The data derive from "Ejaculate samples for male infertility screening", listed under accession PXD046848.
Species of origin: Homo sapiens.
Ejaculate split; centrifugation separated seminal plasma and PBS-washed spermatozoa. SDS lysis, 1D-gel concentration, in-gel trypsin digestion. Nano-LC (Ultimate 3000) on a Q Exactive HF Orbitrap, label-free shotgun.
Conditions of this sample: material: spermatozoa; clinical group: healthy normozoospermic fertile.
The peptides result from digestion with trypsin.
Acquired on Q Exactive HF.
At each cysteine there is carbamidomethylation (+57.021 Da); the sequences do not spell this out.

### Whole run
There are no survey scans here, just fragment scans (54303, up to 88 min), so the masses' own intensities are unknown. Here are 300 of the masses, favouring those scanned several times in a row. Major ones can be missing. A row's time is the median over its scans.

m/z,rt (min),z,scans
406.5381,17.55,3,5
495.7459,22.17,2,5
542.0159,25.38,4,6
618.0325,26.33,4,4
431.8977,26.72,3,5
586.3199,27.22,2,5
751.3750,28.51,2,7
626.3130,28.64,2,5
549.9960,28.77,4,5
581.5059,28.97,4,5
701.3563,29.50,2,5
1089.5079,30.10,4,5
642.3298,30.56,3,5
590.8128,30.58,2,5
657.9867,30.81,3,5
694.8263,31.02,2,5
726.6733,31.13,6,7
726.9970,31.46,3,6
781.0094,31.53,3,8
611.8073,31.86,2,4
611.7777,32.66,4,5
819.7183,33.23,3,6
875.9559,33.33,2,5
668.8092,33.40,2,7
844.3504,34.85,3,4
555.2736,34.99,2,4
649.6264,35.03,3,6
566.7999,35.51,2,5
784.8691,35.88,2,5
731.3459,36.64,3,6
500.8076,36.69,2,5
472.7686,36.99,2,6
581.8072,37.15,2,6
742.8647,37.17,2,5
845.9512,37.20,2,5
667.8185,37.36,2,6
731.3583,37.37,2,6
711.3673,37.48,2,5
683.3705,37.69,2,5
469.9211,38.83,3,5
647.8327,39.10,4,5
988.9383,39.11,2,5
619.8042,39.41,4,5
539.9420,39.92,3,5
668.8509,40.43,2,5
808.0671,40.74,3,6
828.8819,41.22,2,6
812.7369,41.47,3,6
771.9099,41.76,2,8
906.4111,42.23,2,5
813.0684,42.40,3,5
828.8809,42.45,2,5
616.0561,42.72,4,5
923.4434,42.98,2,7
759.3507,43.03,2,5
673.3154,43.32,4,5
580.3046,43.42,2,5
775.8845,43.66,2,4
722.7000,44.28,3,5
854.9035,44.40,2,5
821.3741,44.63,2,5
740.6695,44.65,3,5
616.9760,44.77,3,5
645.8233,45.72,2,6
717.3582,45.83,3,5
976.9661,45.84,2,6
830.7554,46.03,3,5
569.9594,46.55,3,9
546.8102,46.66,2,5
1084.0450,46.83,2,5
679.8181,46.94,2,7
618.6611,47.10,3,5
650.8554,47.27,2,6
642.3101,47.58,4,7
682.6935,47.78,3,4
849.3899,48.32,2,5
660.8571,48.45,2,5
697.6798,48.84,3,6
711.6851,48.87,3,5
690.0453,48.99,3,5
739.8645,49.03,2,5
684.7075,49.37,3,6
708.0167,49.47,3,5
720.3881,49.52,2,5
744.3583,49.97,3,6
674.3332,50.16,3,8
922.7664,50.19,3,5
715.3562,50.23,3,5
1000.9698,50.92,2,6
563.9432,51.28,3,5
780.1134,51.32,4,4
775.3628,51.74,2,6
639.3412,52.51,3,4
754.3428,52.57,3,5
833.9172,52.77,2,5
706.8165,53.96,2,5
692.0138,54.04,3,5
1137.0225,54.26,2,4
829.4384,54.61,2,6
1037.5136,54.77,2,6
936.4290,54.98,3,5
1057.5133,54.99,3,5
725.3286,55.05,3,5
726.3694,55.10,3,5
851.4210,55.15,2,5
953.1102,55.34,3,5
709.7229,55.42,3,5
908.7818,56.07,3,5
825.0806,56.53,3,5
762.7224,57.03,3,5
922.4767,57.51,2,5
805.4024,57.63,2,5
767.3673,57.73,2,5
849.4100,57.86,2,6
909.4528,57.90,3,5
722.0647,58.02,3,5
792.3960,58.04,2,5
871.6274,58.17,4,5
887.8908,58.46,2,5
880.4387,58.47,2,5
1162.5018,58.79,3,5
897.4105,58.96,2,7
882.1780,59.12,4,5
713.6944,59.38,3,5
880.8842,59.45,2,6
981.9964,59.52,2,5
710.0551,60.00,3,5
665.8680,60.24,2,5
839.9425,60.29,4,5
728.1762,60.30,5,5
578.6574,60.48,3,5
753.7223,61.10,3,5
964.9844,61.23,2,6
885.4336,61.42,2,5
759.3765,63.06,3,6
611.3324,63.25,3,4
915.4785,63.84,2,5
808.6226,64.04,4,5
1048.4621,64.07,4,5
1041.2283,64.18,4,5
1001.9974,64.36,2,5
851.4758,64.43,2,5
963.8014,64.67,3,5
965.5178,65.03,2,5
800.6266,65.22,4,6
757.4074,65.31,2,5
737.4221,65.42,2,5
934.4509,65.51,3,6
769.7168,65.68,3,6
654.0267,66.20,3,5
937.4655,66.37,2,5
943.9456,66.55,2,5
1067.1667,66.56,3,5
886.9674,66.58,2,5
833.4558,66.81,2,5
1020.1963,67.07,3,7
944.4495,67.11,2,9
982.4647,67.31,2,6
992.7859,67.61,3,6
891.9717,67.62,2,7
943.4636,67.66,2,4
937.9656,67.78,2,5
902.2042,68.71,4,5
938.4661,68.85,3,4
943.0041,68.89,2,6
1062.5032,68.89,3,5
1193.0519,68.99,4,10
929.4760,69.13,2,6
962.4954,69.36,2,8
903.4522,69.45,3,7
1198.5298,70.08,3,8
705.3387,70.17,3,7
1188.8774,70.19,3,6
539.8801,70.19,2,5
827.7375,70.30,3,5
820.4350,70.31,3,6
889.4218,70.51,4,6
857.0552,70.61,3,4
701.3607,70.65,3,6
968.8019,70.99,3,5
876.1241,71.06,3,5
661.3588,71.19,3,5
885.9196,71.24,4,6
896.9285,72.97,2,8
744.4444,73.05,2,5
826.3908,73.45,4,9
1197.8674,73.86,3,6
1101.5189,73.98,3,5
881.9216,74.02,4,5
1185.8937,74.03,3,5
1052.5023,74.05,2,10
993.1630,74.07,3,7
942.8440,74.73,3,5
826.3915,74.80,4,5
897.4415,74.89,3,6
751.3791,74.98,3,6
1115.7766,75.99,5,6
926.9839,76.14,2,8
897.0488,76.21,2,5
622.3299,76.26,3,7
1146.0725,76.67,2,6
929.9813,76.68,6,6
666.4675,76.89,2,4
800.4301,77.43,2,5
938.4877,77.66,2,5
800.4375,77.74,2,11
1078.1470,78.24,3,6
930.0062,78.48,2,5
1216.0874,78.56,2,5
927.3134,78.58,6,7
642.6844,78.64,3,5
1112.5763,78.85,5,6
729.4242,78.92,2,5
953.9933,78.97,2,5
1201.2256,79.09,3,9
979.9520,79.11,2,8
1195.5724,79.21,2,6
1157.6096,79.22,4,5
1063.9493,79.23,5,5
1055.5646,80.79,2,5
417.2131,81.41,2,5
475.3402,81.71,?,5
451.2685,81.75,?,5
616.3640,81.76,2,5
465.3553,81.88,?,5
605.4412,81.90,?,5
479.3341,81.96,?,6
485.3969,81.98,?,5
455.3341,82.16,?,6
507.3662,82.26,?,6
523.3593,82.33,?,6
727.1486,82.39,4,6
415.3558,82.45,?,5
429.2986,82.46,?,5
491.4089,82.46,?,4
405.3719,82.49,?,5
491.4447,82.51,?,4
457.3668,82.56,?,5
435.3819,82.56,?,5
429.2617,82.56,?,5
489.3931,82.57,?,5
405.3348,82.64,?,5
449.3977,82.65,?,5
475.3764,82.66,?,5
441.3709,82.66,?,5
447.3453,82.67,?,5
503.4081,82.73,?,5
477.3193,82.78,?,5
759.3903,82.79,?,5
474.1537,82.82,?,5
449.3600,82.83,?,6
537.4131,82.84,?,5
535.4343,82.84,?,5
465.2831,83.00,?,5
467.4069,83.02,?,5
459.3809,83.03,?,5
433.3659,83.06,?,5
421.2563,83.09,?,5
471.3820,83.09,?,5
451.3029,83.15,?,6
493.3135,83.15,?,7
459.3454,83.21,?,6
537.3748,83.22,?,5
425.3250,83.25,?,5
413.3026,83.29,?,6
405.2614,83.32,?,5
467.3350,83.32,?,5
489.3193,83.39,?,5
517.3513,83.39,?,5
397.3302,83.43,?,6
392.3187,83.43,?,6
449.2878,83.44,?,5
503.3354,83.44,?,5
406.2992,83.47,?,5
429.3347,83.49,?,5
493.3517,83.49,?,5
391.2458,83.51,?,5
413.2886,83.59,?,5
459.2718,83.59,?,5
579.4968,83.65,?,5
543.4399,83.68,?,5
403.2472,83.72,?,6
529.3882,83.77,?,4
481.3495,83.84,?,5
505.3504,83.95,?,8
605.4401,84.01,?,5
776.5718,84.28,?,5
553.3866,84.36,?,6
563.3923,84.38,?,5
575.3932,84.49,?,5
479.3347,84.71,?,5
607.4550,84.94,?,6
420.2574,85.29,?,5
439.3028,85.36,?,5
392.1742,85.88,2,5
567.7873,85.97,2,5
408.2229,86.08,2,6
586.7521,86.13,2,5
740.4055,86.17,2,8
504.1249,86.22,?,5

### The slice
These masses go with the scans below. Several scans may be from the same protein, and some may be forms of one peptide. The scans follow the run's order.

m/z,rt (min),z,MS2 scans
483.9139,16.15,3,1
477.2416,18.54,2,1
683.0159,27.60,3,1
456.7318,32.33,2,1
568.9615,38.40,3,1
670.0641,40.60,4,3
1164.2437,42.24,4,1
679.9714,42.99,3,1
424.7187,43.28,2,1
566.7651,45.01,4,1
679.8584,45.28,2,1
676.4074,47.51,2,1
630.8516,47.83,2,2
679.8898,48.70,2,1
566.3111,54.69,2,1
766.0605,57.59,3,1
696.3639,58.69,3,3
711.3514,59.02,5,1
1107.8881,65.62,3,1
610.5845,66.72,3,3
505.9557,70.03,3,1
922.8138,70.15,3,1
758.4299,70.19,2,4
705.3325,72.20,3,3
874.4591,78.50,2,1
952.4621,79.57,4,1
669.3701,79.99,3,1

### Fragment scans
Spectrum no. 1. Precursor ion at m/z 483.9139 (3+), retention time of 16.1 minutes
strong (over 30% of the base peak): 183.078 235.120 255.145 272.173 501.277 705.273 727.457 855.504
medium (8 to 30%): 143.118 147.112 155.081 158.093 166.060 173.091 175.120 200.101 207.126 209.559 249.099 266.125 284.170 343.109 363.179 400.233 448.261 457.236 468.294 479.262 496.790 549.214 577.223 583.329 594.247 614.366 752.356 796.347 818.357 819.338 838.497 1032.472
Fragment matches: {"y1+ +R": 175.120, "y2+ +P": 272.173, "y3+ +Q": 400.233, "y4+ +T": 501.277, "y5+ +L": 614.366, "y6+ +L": 727.457, "y7+ +Q": 855.504, "y8++ +H": 496.790, "y1-NH3+": 158.093, "y2-NH3+": 255.145, "b2-H2O+": 183.078, "b3-H2O+": 343.109, "b5-H2O+": 577.223, "b6-H2O+": 705.273, "b7-H2O+": 818.357, "a2+": 173.091, "internal PH-CO": 207.126, "internal PH": 235.120, "internal HQ": 266.125, "internal PHQ": 363.179}
Plausible peptides: {"EACPHQLLTQPR": "almost certain"}

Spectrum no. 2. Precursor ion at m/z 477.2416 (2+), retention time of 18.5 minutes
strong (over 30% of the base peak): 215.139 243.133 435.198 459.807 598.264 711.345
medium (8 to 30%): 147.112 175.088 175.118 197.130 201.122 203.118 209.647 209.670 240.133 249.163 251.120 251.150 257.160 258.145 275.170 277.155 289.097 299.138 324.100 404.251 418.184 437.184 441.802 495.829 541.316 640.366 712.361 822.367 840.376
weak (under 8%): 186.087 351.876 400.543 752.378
Fragment matches: {"y1+ +K": 147.112, "y2+ +Q": 275.170, "y3+ +C": 435.198, "y4+ +Y": 598.264, "y5+ +L": 711.345, "b2+ +LE": 243.133, "y2-H2O+": 257.160, "y2-NH3+": 258.145, "a2+": 215.139, "internal LY": 277.155, "internal CQ": 289.097, "internal YC": 324.100, "internal LYC": 437.184}
Plausible peptides: {"LELYCQK": "almost certain"}

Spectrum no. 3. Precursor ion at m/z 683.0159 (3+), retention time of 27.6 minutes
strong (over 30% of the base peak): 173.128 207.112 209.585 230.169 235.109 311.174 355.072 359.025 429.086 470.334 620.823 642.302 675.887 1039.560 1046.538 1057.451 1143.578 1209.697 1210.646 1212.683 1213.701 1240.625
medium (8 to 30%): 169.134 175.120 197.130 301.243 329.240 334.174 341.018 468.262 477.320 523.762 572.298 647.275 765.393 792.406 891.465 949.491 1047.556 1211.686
Fragment matches: {"y4+": 468.262, "y7+ +PEA": 765.393, "y9+ +PS": 949.491, "y10+ +P": 1046.538, "y10++": 523.762, "y11+ +P": 1143.578, "y11++": 572.298, "y12+ +P": 1240.625, "y12++": 620.823, "b2+ +AY": 235.109, "b3+ +V": 334.174, "a2+": 207.112, "internal PVN": 311.174}
Plausible peptides: {"AYVYPVNPPPPSPEAPSHK": "highly likely"}

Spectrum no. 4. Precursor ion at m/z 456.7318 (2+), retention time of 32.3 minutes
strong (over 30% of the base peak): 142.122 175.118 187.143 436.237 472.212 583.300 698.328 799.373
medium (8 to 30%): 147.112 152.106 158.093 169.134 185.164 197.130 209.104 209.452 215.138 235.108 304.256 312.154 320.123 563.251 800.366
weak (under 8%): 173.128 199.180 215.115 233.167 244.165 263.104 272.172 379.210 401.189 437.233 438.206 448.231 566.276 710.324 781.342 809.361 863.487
Fragment matches: {"y1+ +R": 175.118, "y3+ +FG": 379.210, "y4+ +G": 436.237, "y5+ +F": 583.300, "y6+ +D": 698.328, "y7+ +T": 799.373, "b2+ +LT": 215.138, "y1-NH3+": 158.093, "y2-NH3+": 215.115, "y5-NH3+": 566.276, "b2-H2O+": 197.130, "b3-H2O+": 312.154, "a2+": 187.143, "internal DF-CO": 235.108, "internal DF": 263.104, "internal DFG": 320.123}
Plausible peptides: {"LTDFGFGR": "almost certain"}

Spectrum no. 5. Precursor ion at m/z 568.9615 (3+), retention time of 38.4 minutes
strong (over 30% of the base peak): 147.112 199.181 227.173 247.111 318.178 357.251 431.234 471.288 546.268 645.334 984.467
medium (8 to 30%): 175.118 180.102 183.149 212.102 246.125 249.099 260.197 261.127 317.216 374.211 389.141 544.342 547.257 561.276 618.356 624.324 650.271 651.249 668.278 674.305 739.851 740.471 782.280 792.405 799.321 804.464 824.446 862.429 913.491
Fragment matches: {"y1+ +K": 147.112, "y2+ +L": 260.197, "y3+ +G": 317.216, "y6+ +GSY": 624.324, "y8+ +SL": 824.446, "y9+ +C": 984.467, "y10++ +H": 561.276, "y13++ +IED": 739.851, "b2+ +LL": 227.173, "y12-H2O++": 674.305, "a2+": 199.181}
Plausible peptides: {"LLIEDHCSLGSYGLK": "almost certain"}

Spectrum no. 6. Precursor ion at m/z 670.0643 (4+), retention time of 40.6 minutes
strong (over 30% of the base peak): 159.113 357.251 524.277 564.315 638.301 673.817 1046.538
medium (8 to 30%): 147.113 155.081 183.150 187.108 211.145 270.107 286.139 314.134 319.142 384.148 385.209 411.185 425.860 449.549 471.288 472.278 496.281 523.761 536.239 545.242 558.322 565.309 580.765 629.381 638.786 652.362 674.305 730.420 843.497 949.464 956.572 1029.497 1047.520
Fragment matches: {"y1+ +K": 147.113, "y10++": 523.761, "b5+": 674.305, "b8+ +NLQ": 1029.497}
Plausible peptides: {"LMYEHNLQRTACNMTYGSFGGVK": "about even"}

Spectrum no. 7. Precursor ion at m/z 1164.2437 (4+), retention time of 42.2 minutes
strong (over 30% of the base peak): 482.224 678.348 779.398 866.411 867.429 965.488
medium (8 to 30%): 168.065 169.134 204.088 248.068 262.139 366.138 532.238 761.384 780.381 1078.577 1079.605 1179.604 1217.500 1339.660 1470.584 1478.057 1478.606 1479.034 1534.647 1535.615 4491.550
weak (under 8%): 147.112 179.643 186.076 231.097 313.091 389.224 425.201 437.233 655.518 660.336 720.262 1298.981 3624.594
Fragment matches: {"y1+ +K": 147.112, "y2+ +D": 262.139, "y3+ +Y": 425.201, "y4+ +G": 482.224, "y6+ +PV": 678.348, "y7+ +T": 779.398, "y8+ +S": 866.411, "y9+ +V": 965.488, "y10+ +L": 1078.577, "y11+ +T": 1179.604, "y12+ +C": 1339.660, "b4+": 437.233, "b24++": 1478.057, "b25++ +I": 1534.647, "y6-H2O+": 660.336, "y7-H2O+": 761.384, "internal ET": 231.097, "internal SC": 248.068, "internal PVGYD": 532.238}
Plausible peptides: {"GNKHPINSEWQTDNCETCTCYETEISCCTLVSTPVGYDK": "highly likely"}

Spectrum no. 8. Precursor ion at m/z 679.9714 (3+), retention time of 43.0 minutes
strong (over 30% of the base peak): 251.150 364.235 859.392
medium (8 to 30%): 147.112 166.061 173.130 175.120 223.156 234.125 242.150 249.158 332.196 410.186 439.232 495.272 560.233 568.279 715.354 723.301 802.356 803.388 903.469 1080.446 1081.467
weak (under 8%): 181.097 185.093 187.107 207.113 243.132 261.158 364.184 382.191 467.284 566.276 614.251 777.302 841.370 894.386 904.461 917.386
Fragment matches: {"y1+ +R": 175.120, "y3+ +YT": 439.232, "y4+ +E": 568.279, "y5+ +F": 715.354, "y7+ +GS": 859.392, "b4+": 560.233, "b5+ +Y": 723.301, "b8+ +LED": 1080.446, "y7-H2O+": 841.370}
Plausible peptides: {"YCVHYLEDVGSFEYTR": "almost certain"}

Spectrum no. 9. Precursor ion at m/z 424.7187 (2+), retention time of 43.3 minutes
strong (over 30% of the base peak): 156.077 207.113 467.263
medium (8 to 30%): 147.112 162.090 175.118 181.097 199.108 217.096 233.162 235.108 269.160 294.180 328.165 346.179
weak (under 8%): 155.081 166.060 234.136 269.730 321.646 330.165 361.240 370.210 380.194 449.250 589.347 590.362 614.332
Fragment matches: {"y1+ +H": 156.077, "y2+ +I": 269.160, "y3+ +T": 370.210, "y4+ +P": 467.263, "y4++": 234.136, "y5+ +F": 614.332, "b2+ +FS": 235.108, "y4-H2O+": 449.250, "b2-H2O+": 217.096, "a2+": 207.113, "internal PT-H2O": 181.097, "internal PT": 199.108, "internal FPT-H2O": 328.165, "internal FPT": 346.179}
Plausible peptides: {"FSFPTIH": "almost certain"}

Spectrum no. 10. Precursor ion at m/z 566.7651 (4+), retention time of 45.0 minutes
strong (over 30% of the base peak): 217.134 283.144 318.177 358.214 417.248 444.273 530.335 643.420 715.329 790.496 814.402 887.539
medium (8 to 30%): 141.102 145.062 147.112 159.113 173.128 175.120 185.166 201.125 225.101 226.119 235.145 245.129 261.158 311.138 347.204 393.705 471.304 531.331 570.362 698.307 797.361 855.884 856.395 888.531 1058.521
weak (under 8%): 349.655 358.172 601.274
Fragment matches: -
Plausible peptides: unassigned
Seems to contain ions of: VKEDENVPFLLVGNK, 3+, precursor 567.65. Ions: y1+ 147.112, y3+ 318.177, y4+ 417.248, b6+ 715.329, y8+ 887.539, b9+ 1058.521

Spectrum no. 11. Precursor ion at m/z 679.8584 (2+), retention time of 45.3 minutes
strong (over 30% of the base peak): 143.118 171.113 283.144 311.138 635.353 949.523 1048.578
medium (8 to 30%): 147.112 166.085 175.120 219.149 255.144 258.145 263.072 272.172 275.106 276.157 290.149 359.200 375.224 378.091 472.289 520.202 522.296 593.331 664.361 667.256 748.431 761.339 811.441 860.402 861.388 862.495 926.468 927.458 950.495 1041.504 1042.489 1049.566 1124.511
Fragment matches: {"y1+ +R": 175.120, "y2+ +P": 272.172, "y3+ +S": 359.200, "y4+ +L": 472.289, "y5+ +Y": 635.353, "y6+ +I": 748.431, "y7+ +N": 862.495, "y8+ +S": 949.523, "y9+ +V": 1048.578, "b2+ +YF": 311.138, "y2-NH3+": 255.144, "a2+": 283.144}
Plausible peptides: {"YFVSNIYLSPR": "almost certain"}
Probably co-isolated: AVM[Oxidation]DDFAAFVEK, 2+, precursor 679.82. Ions: y1+ 147.112, b2+ 171.113, y2+ 276.157, y3+ 375.224, y4+ 522.296, y5+ 593.331, y7+ 811.441, y8+ 926.468

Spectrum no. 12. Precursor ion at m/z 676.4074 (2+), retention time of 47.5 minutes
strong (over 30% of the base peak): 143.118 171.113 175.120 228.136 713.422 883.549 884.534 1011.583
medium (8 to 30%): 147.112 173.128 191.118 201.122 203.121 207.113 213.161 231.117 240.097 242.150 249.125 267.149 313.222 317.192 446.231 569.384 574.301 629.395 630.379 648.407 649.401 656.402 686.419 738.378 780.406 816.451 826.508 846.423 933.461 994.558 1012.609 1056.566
Fragment matches: {"y1+ +R": 175.120, "y5+": 569.384, "y6+ +S": 656.402, "y7+ +G": 713.422, "y8+ +L": 826.508, "y9+ +G": 883.549, "y10+ +Q": 1011.583, "b2+ +VA": 171.113, "b3+ +G": 228.136, "y10-NH3+": 994.558, "a2+": 143.118, "internal LQ": 242.150}
Plausible peptides: {"VAGLQGLGSPALIR": "almost certain"}

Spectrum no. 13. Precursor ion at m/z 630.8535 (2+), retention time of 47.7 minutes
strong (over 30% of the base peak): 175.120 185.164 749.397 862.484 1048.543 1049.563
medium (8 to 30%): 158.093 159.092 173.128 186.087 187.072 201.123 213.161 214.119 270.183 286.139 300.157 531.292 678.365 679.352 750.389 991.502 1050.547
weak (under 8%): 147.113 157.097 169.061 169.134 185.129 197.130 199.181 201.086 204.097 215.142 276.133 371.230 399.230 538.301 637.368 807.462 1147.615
Fragment matches: {"y1+ +R": 175.120, "y4+ +QLD": 531.292, "y5+ +F": 678.365, "y6+ +A": 749.397, "y7+ +I": 862.484, "y9+ +GE": 1048.543, "y10+ +V": 1147.615, "b2+ +LV": 213.161, "b3+ +G": 270.183, "b4+ +E": 399.230, "y1-NH3+": 158.093, "a2+": 185.164, "a4+": 371.230, "internal VG": 157.097, "internal GE-H2O": 169.061, "internal IA": 185.129, "internal GE": 187.072, "internal FQ": 276.133, "internal VGE": 286.139, "internal GEI": 300.157}
Plausible peptides: {"LVGEIAFQLDR": "almost certain"}

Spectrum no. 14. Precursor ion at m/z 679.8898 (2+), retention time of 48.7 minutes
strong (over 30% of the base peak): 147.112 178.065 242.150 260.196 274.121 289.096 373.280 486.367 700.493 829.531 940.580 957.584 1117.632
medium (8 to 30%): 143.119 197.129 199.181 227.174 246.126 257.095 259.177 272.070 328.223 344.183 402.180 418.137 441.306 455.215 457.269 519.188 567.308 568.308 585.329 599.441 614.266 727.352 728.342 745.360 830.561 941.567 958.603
Fragment matches: {"y1+ +K": 147.112, "y2+ +I": 260.196, "y3+ +I": 373.280, "y4+ +L": 486.367, "y5+ +I": 599.441, "y6+ +T": 700.493, "y7+ +E": 829.531, "y8+ +Q": 957.584, "y9+ +C": 1117.632, "b3+ +GAL": 242.150, "b4+ +C": 402.180, "y8-NH3+": 940.580, "internal IL-CO": 199.181, "internal IL": 227.174, "internal LC-CO": 246.126, "internal LC": 274.121, "internal CQ": 289.096, "internal TIL": 328.223, "internal ETI": 344.183, "internal CQE": 418.137, "internal TILI": 441.306, "internal CQET": 519.188}
Plausible peptides: {"GALCQETILIIK": "almost certain"}

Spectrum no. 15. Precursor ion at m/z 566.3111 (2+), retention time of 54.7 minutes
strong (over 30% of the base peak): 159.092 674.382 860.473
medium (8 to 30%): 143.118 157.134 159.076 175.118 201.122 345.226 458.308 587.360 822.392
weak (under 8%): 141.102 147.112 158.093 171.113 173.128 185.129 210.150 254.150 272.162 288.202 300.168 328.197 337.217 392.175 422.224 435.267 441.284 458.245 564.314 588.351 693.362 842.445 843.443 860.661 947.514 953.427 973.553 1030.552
Fragment matches: {"y1+ +R": 175.118, "y2+ +L": 288.202, "y3+ +G": 345.226, "y4+ +L": 458.308, "y5+ +E": 587.360, "y6+ +S": 674.382, "y7+ +W": 860.473, "y8+ +I": 973.553, "y9+ +G": 1030.552, "b2+ +TG": 159.076, "b3+ +I": 272.162, "b4+ +W": 458.245, "y1-NH3+": 158.093, "y3-NH3+": 328.197, "y4-NH3+": 441.284, "y7-H2O+": 842.445, "y7-NH3+": 843.443, "y7-NH3++": 422.224, "b3-H2O+": 254.150, "internal GI-CO": 143.118, "internal GI": 171.113, "imm(W)": 159.092}
Plausible peptides: {"TGIWSELGLR": "almost certain"}

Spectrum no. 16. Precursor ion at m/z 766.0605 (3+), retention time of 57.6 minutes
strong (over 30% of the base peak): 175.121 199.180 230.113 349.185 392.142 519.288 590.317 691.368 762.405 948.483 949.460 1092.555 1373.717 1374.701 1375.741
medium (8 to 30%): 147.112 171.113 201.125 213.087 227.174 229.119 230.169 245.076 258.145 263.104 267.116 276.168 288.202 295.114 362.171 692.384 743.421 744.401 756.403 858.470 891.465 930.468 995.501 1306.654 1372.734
Fragment matches: {"y1+ +R": 175.121, "y3+ +SS": 349.185, "y5+ +GL": 519.288, "y6+ +A": 590.317, "y7+ +T": 691.368, "y8+ +A": 762.405, "y9+ +E": 891.465, "y10+ +G": 948.483, "y14+": 1306.654, "b2+ +TQ": 230.113, "y8-H2O+": 744.401, "y10-H2O+": 930.468, "b2-NH3+": 213.087, "internal GL": 171.113, "internal GIS": 258.145}
Plausible peptides: {"TQAGGLGISGFTSGLGEATAGLSSR as its M+1 isotope": "highly likely"}

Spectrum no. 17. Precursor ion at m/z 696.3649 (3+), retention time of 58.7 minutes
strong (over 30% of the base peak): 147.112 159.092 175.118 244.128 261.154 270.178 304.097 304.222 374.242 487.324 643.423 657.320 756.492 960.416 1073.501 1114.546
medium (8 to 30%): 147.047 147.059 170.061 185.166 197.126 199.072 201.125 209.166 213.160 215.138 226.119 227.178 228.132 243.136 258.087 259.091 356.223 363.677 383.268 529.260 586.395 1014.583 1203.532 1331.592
Fragment matches: {"y1+ +K": 147.112, "y2+ +N": 261.154, "y3+ +I": 374.242, "y4+ +I": 487.324, "y5+ +V": 586.395, "y6+ +G": 643.423, "y7+ +L": 756.492, "y9+ +EE": 1014.583, "b5+": 529.260, "b6+ +Q": 657.320, "b8+ +CE[Methyl]": 960.416, "b9+ +I": 1073.501, "b11+ +EE": 1331.592, "y2-NH3+": 244.128, "internal VI-CO": 185.166, "internal VI": 213.160, "internal IE-CO": 215.138, "internal II": 227.178, "internal VQ": 228.132, "internal IE": 243.136, "internal EE": 259.091, "internal CE[Methyl]": 304.097, "internal LGVI": 383.268}
Plausible peptides: {"KGDEVQCE[Methyl]IEELGVIINK": "highly likely"}

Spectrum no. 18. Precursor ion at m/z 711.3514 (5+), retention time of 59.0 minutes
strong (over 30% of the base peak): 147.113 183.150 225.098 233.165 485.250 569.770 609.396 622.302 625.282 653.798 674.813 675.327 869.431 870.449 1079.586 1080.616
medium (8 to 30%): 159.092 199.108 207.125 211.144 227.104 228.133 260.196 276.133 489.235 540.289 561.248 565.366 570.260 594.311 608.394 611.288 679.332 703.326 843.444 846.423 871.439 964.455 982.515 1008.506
Fragment matches: -
Plausible peptides: unknown

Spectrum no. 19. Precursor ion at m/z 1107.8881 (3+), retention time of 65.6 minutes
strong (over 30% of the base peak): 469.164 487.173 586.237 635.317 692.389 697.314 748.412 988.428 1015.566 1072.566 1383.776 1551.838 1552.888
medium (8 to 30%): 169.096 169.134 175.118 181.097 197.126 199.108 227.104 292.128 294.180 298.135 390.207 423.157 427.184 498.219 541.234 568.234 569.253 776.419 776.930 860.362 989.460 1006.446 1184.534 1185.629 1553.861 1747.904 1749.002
Fragment matches: {"y1+ +R": 175.118, "y5+": 635.317, "y6+ +I": 748.412, "y9+ +PAV": 1015.566, "y10+ +G": 1072.566, "y13+ +PTL": 1383.776, "y13++": 692.389, "y15+ +PA": 1551.838, "y15++": 776.419, "b6+": 487.173, "b7+ +V": 586.237, "b6-H2O+": 469.164, "b7-H2O+": 568.234, "internal PA": 169.096, "internal VP-CO": 169.134, "internal PT-H2O": 181.097, "internal VP": 197.126, "internal PT": 199.108, "internal QY": 292.128, "internal PVP": 294.180, "internal PEA": 298.135, "internal PEAEA": 498.219, "internal PEAEAA": 569.253}
Plausible peptides: {"N[Deamidated]GGEGAVPEAEAAQYQPVPAPTLGPAVIPEFSR as its M+1 isotope": "highly likely"}

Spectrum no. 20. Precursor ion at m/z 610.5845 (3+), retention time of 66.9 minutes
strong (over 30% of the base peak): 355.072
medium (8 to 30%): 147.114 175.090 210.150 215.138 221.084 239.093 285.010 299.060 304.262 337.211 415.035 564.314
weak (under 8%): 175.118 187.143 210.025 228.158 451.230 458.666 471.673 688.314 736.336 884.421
Fragment matches: -
Plausible peptides: unidentified

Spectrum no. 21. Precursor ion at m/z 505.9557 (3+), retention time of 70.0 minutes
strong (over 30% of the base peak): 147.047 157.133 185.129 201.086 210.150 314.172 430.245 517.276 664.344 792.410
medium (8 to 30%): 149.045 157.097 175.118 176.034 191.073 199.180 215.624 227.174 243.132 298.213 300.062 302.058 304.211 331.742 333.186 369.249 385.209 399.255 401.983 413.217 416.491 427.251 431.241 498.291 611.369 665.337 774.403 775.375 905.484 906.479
Fragment matches: {"y1+ +R": 175.118, "y3+ +SA": 333.186, "y4+ +P": 430.245, "y4++": 215.624, "y5+ +S": 517.276, "y6+ +F": 664.344, "y7+ +Q": 792.410, "y8+ +L": 905.484, "b2+ +AL": 185.129, "b3+ +I": 298.213, "b4+ +A": 369.249, "b5+ +E": 498.291, "b6+ +L": 611.369, "y4-NH3+": 413.217, "y7-H2O+": 774.403, "y7-NH3+": 775.375, "a2+": 157.133, "internal LI-CO": 199.180, "internal AE": 201.086, "internal LI": 227.174, "internal EL": 243.132, "internal IAE": 314.172, "y8+ isotope": 906.479}
Plausible peptides: {"ALIAELLQFSPSAR": "almost certain"}

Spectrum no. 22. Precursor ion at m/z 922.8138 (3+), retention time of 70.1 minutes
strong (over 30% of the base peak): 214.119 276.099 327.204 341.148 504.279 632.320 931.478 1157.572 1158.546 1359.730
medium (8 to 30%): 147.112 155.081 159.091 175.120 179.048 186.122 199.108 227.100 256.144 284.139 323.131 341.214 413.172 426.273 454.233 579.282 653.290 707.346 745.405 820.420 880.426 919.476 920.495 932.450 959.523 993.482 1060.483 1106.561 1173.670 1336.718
Fragment matches: {"y1+ +R": 175.120, "y5+": 632.320, "y6+ +L": 745.405, "y8+ +GE": 931.478, "y10+ +PE": 1157.572, "y10++": 579.282, "b2+ +NV": 214.119, "b3+ +L": 327.204, "b4+ +V": 426.273, "a2+": 186.122, "internal PEGE": 413.172}
Plausible peptides: {"NVLVIGTTGTQTYFLPEGELPLCSR as its M+1 isotope": "highly likely"}

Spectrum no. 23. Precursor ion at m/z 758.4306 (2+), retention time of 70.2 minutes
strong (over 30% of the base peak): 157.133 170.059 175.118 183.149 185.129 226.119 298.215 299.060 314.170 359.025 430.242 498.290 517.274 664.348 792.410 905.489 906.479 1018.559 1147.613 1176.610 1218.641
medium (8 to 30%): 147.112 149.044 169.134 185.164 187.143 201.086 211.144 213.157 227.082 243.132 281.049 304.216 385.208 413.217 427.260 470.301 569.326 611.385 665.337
Same neutral mass as scan 21, in a different charge state and at about the same time. Shared peaks include scan 21's b3+, b5+, y1+, y4+, y5+, y6+, y7+ and y8+.
Fragment matches: {"y1+ +R": 175.118, "y4+ +PSA": 430.242, "y5+ +S": 517.274, "y6+ +F": 664.348, "y7+ +Q": 792.410, "y8+ +L": 905.489, "y9+ +L": 1018.559, "y10+ +E": 1147.613, "y11+ +A": 1218.641, "b2+ +AL": 185.129, "b3+ +I": 298.215, "b5+ +AE": 498.290, "b6+ +L": 611.385, "y4-NH3+": 413.217, "a2+": 157.133, "a5+": 470.301, "internal AE": 201.086, "internal IAE": 314.170, "internal LIAE": 427.260}
Plausible peptides: {"ALIAELLQFSPSAR": "almost certain"}

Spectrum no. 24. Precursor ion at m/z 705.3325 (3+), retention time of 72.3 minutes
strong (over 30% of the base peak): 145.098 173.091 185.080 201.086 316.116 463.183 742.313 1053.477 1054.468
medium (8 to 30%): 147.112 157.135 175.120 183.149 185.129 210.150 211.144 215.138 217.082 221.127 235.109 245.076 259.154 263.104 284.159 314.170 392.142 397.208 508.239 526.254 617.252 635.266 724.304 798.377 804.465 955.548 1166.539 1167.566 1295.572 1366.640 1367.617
Fragment matches: {"y1+ +K": 147.112, "y3+ +SY": 397.208, "y4+ +E": 526.254, "y6+ +SE": 742.313, "y9+ +DT[Dehydrated]L": 1053.477, "y10+ +L": 1166.539, "y12+ +AE": 1366.640, "b2+ +TA": 173.091, "b6+": 635.266, "y4-H2O+": 508.239, "y6-H2O+": 724.304, "b6-H2O+": 617.252, "a2+": 145.098, "internal AI-CO": 157.135, "internal AI": 185.129, "internal EA": 201.086, "internal SE": 217.082, "internal FD-CO": 235.109, "internal DE": 245.076, "internal FD": 263.104, "internal T[Dehydrated]LS": 284.159, "internal EAI": 314.170, "internal DEA": 316.116, "internal FDE": 392.142, "internal AFDE": 463.183}
Plausible peptides: {"TAFDEAIAELDT[Dehydrated]LSEESYK": "about even", "TAFDEAIAELDTLSE[Dehydrated]ESYK": "less likely", "TAFDEAIAELD[Dehydrated]TLSEESYK": "less likely", "TAFDEAIAELDTLS[Dehydrated]EESYK": "less likely"}
The doubt is over which residue is modified.

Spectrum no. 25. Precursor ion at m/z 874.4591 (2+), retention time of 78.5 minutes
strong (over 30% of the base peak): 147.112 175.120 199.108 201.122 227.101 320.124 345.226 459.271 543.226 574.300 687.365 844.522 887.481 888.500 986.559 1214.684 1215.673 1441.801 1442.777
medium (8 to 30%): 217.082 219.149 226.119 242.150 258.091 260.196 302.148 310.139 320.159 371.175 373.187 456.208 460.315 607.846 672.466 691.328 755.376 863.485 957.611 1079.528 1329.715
Fragment matches: {"y1+ +K": 147.112, "y2+ +L": 260.196, "y4+ +SI": 460.315, "y6+ +LV": 672.466, "y8+ +GD": 844.522, "y9+ +L": 957.611, "y11+ +PC": 1214.684, "y11++": 607.846, "y12+ +D": 1329.715, "b3+ +GDF": 320.124, "internal PCL": 371.175, "internal PCLGD": 543.226}
Plausible peptides: {"GDFVDPCLGDLVSILK": "highly likely"}

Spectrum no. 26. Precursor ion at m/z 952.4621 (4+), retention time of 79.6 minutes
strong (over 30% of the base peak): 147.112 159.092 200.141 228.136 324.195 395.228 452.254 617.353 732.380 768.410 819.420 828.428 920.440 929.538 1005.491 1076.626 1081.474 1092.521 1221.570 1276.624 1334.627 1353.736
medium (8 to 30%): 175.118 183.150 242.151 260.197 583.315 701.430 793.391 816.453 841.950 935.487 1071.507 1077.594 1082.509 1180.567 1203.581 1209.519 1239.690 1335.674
Fragment matches: {"y1+ +K": 147.112, "y2+ +L": 260.197, "y5+ +LDE": 617.353, "y6+ +D": 732.380, "y7+ +S": 819.420, "y8+ +W": 1005.491, "y9+ +S": 1092.521, "y10+ +E": 1221.570, "b10++": 583.315, "b13++ +LQE": 768.410, "b14++ +F": 841.950, "imm(W)": 159.092}
Plausible peptides: {"KIENISHLTELQEFWM[Oxidation]NDNLLESWSDLDELK as its M+1 isotope": "about even", "KIENISHLTELQEFWM[Oxidation]NDN[Deamidated]LLESWSDLDELK": "less likely", "KIENISHLTELQEFWM[Oxidation]N[Deamidated]DNLLESWSDLDELK": "less likely", "KIENISHLTELQEFW[Oxidation]MNDNLLESWSDLDELK as its M+1 isotope": "less likely"}

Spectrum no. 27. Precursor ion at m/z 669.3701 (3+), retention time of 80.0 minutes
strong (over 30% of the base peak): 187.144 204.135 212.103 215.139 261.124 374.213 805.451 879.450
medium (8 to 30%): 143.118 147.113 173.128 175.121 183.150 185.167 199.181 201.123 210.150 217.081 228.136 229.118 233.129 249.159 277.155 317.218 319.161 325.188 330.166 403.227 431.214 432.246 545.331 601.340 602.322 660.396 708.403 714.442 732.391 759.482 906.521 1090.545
Fragment matches: {"y1+ +R": 175.121, "y5+": 601.340, "b2+ +LY": 277.155, "a2+": 249.159}
Plausible peptides: {"LYIVMEAAATDLLQAVQR as its M+1 isotope": "less likely"}

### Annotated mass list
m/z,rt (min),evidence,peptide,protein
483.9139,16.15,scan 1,EACPHQLLTQPR,TEX101
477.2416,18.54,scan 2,LELYCQK,TEX101
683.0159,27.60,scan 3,AYVYPVNPPPPSPEAPSHK,SPEM1
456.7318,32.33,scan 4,LTDFGFGR,TSSK6
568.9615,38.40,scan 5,LLIEDHCSLGSYGLK,DDI1
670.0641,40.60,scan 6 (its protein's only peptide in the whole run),LMYEHNLQRTACNMTYGSFGGVK (uncertain),"BBS9, if the peptide is right (rests on one peptide)"
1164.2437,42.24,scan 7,GNKHPINSEWQTDNCETCTCYETEISCCTLVSTPVGYDK,MSMB
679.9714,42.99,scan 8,YCVHYLEDVGSFEYTR,GGPS1
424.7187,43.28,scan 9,FSFPTIH,GGPS1
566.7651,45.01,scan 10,unknown,-
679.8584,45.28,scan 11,YFVSNIYLSPR,PRSS21
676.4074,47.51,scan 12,VAGLQGLGSPALIR,DDI1
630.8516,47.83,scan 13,LVGEIAFQLDR,SPATC1
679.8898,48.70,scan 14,GALCQETILIIK,TEX101
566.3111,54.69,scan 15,TGIWSELGLR,SPEM1
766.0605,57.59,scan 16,TQAGGLGISGFTSGLGEATAGLSSR as its M+1 isotope,SPATC1
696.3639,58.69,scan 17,KGDEVQCE[Methyl]IEELGVIINK,FAHD2A (or a close relative)
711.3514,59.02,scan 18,unknown,-
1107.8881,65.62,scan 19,N[Deamidated]GGEGAVPEAEAAQYQPVPAPTLGPAVIPEFSR as its M+1 isotope,SPEM1
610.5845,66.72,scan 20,unknown,-
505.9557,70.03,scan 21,ALIAELLQFSPSAR,TSSK6
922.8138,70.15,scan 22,NVLVIGTTGTQTYFLPEGELPLCSR as its M+1 isotope,DDI1
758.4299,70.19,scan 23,ALIAELLQFSPSAR,TSSK6
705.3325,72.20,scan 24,TAFDEAIAELDT[Dehydrated]LSEESYK (only a guess),"YWHAZ, if the peptide is right"
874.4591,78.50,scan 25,GDFVDPCLGDLVSILK,FAAH
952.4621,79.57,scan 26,KIENISHLTELQEFWM[Oxidation]NDNLLESWSDLDELK as its M+1 isotope (modification uncertain),PPP1R7
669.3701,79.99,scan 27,LYIVMEAAATDLLQAVQR as its M+1 isotope (only a guess),"TSSK6, if the peptide is right"

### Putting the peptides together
- Scans 1, 2 and 14: 3 peptides of Testis-expressed protein 101 (TEX101, Q9BY14). These scans cover residues 24-30, 57-68 and 207-218 of its 249 residues.
- Scans 3, 15 and 19: 3 peptides of Spermatid maturation protein 1 (SPEM1, Q8N4L4). These scans cover residues 192-253 of its 309 residues.
- Scans 4, 21 and 23: 2 peptides of Testis-specific serine/threonine-protein kinase 6 (TSSK6, Q9BXA6). These scans cover residues 152-159 and 242-255 of its 273 residues. Scan 27 may belong here too.
- Scans 5, 12 and 22: 3 peptides of Protein DDI1 homolog 1 (DDI1, Q8WTU0). These scans cover residues 53-67, 134-147 and 347-371 of its 396 residues.
- Scans 8 and 9: 2 peptides of Geranylgeranyl pyrophosphate synthase (GGPS1, O95749). These scans cover residues 213-219 and 246-261 of its 300 residues.
- Scans 13 and 16: 2 peptides of Speriolin (SPATC1, Q76KD6). These scans cover residues 43-67 and 445-455 of its 591 residues.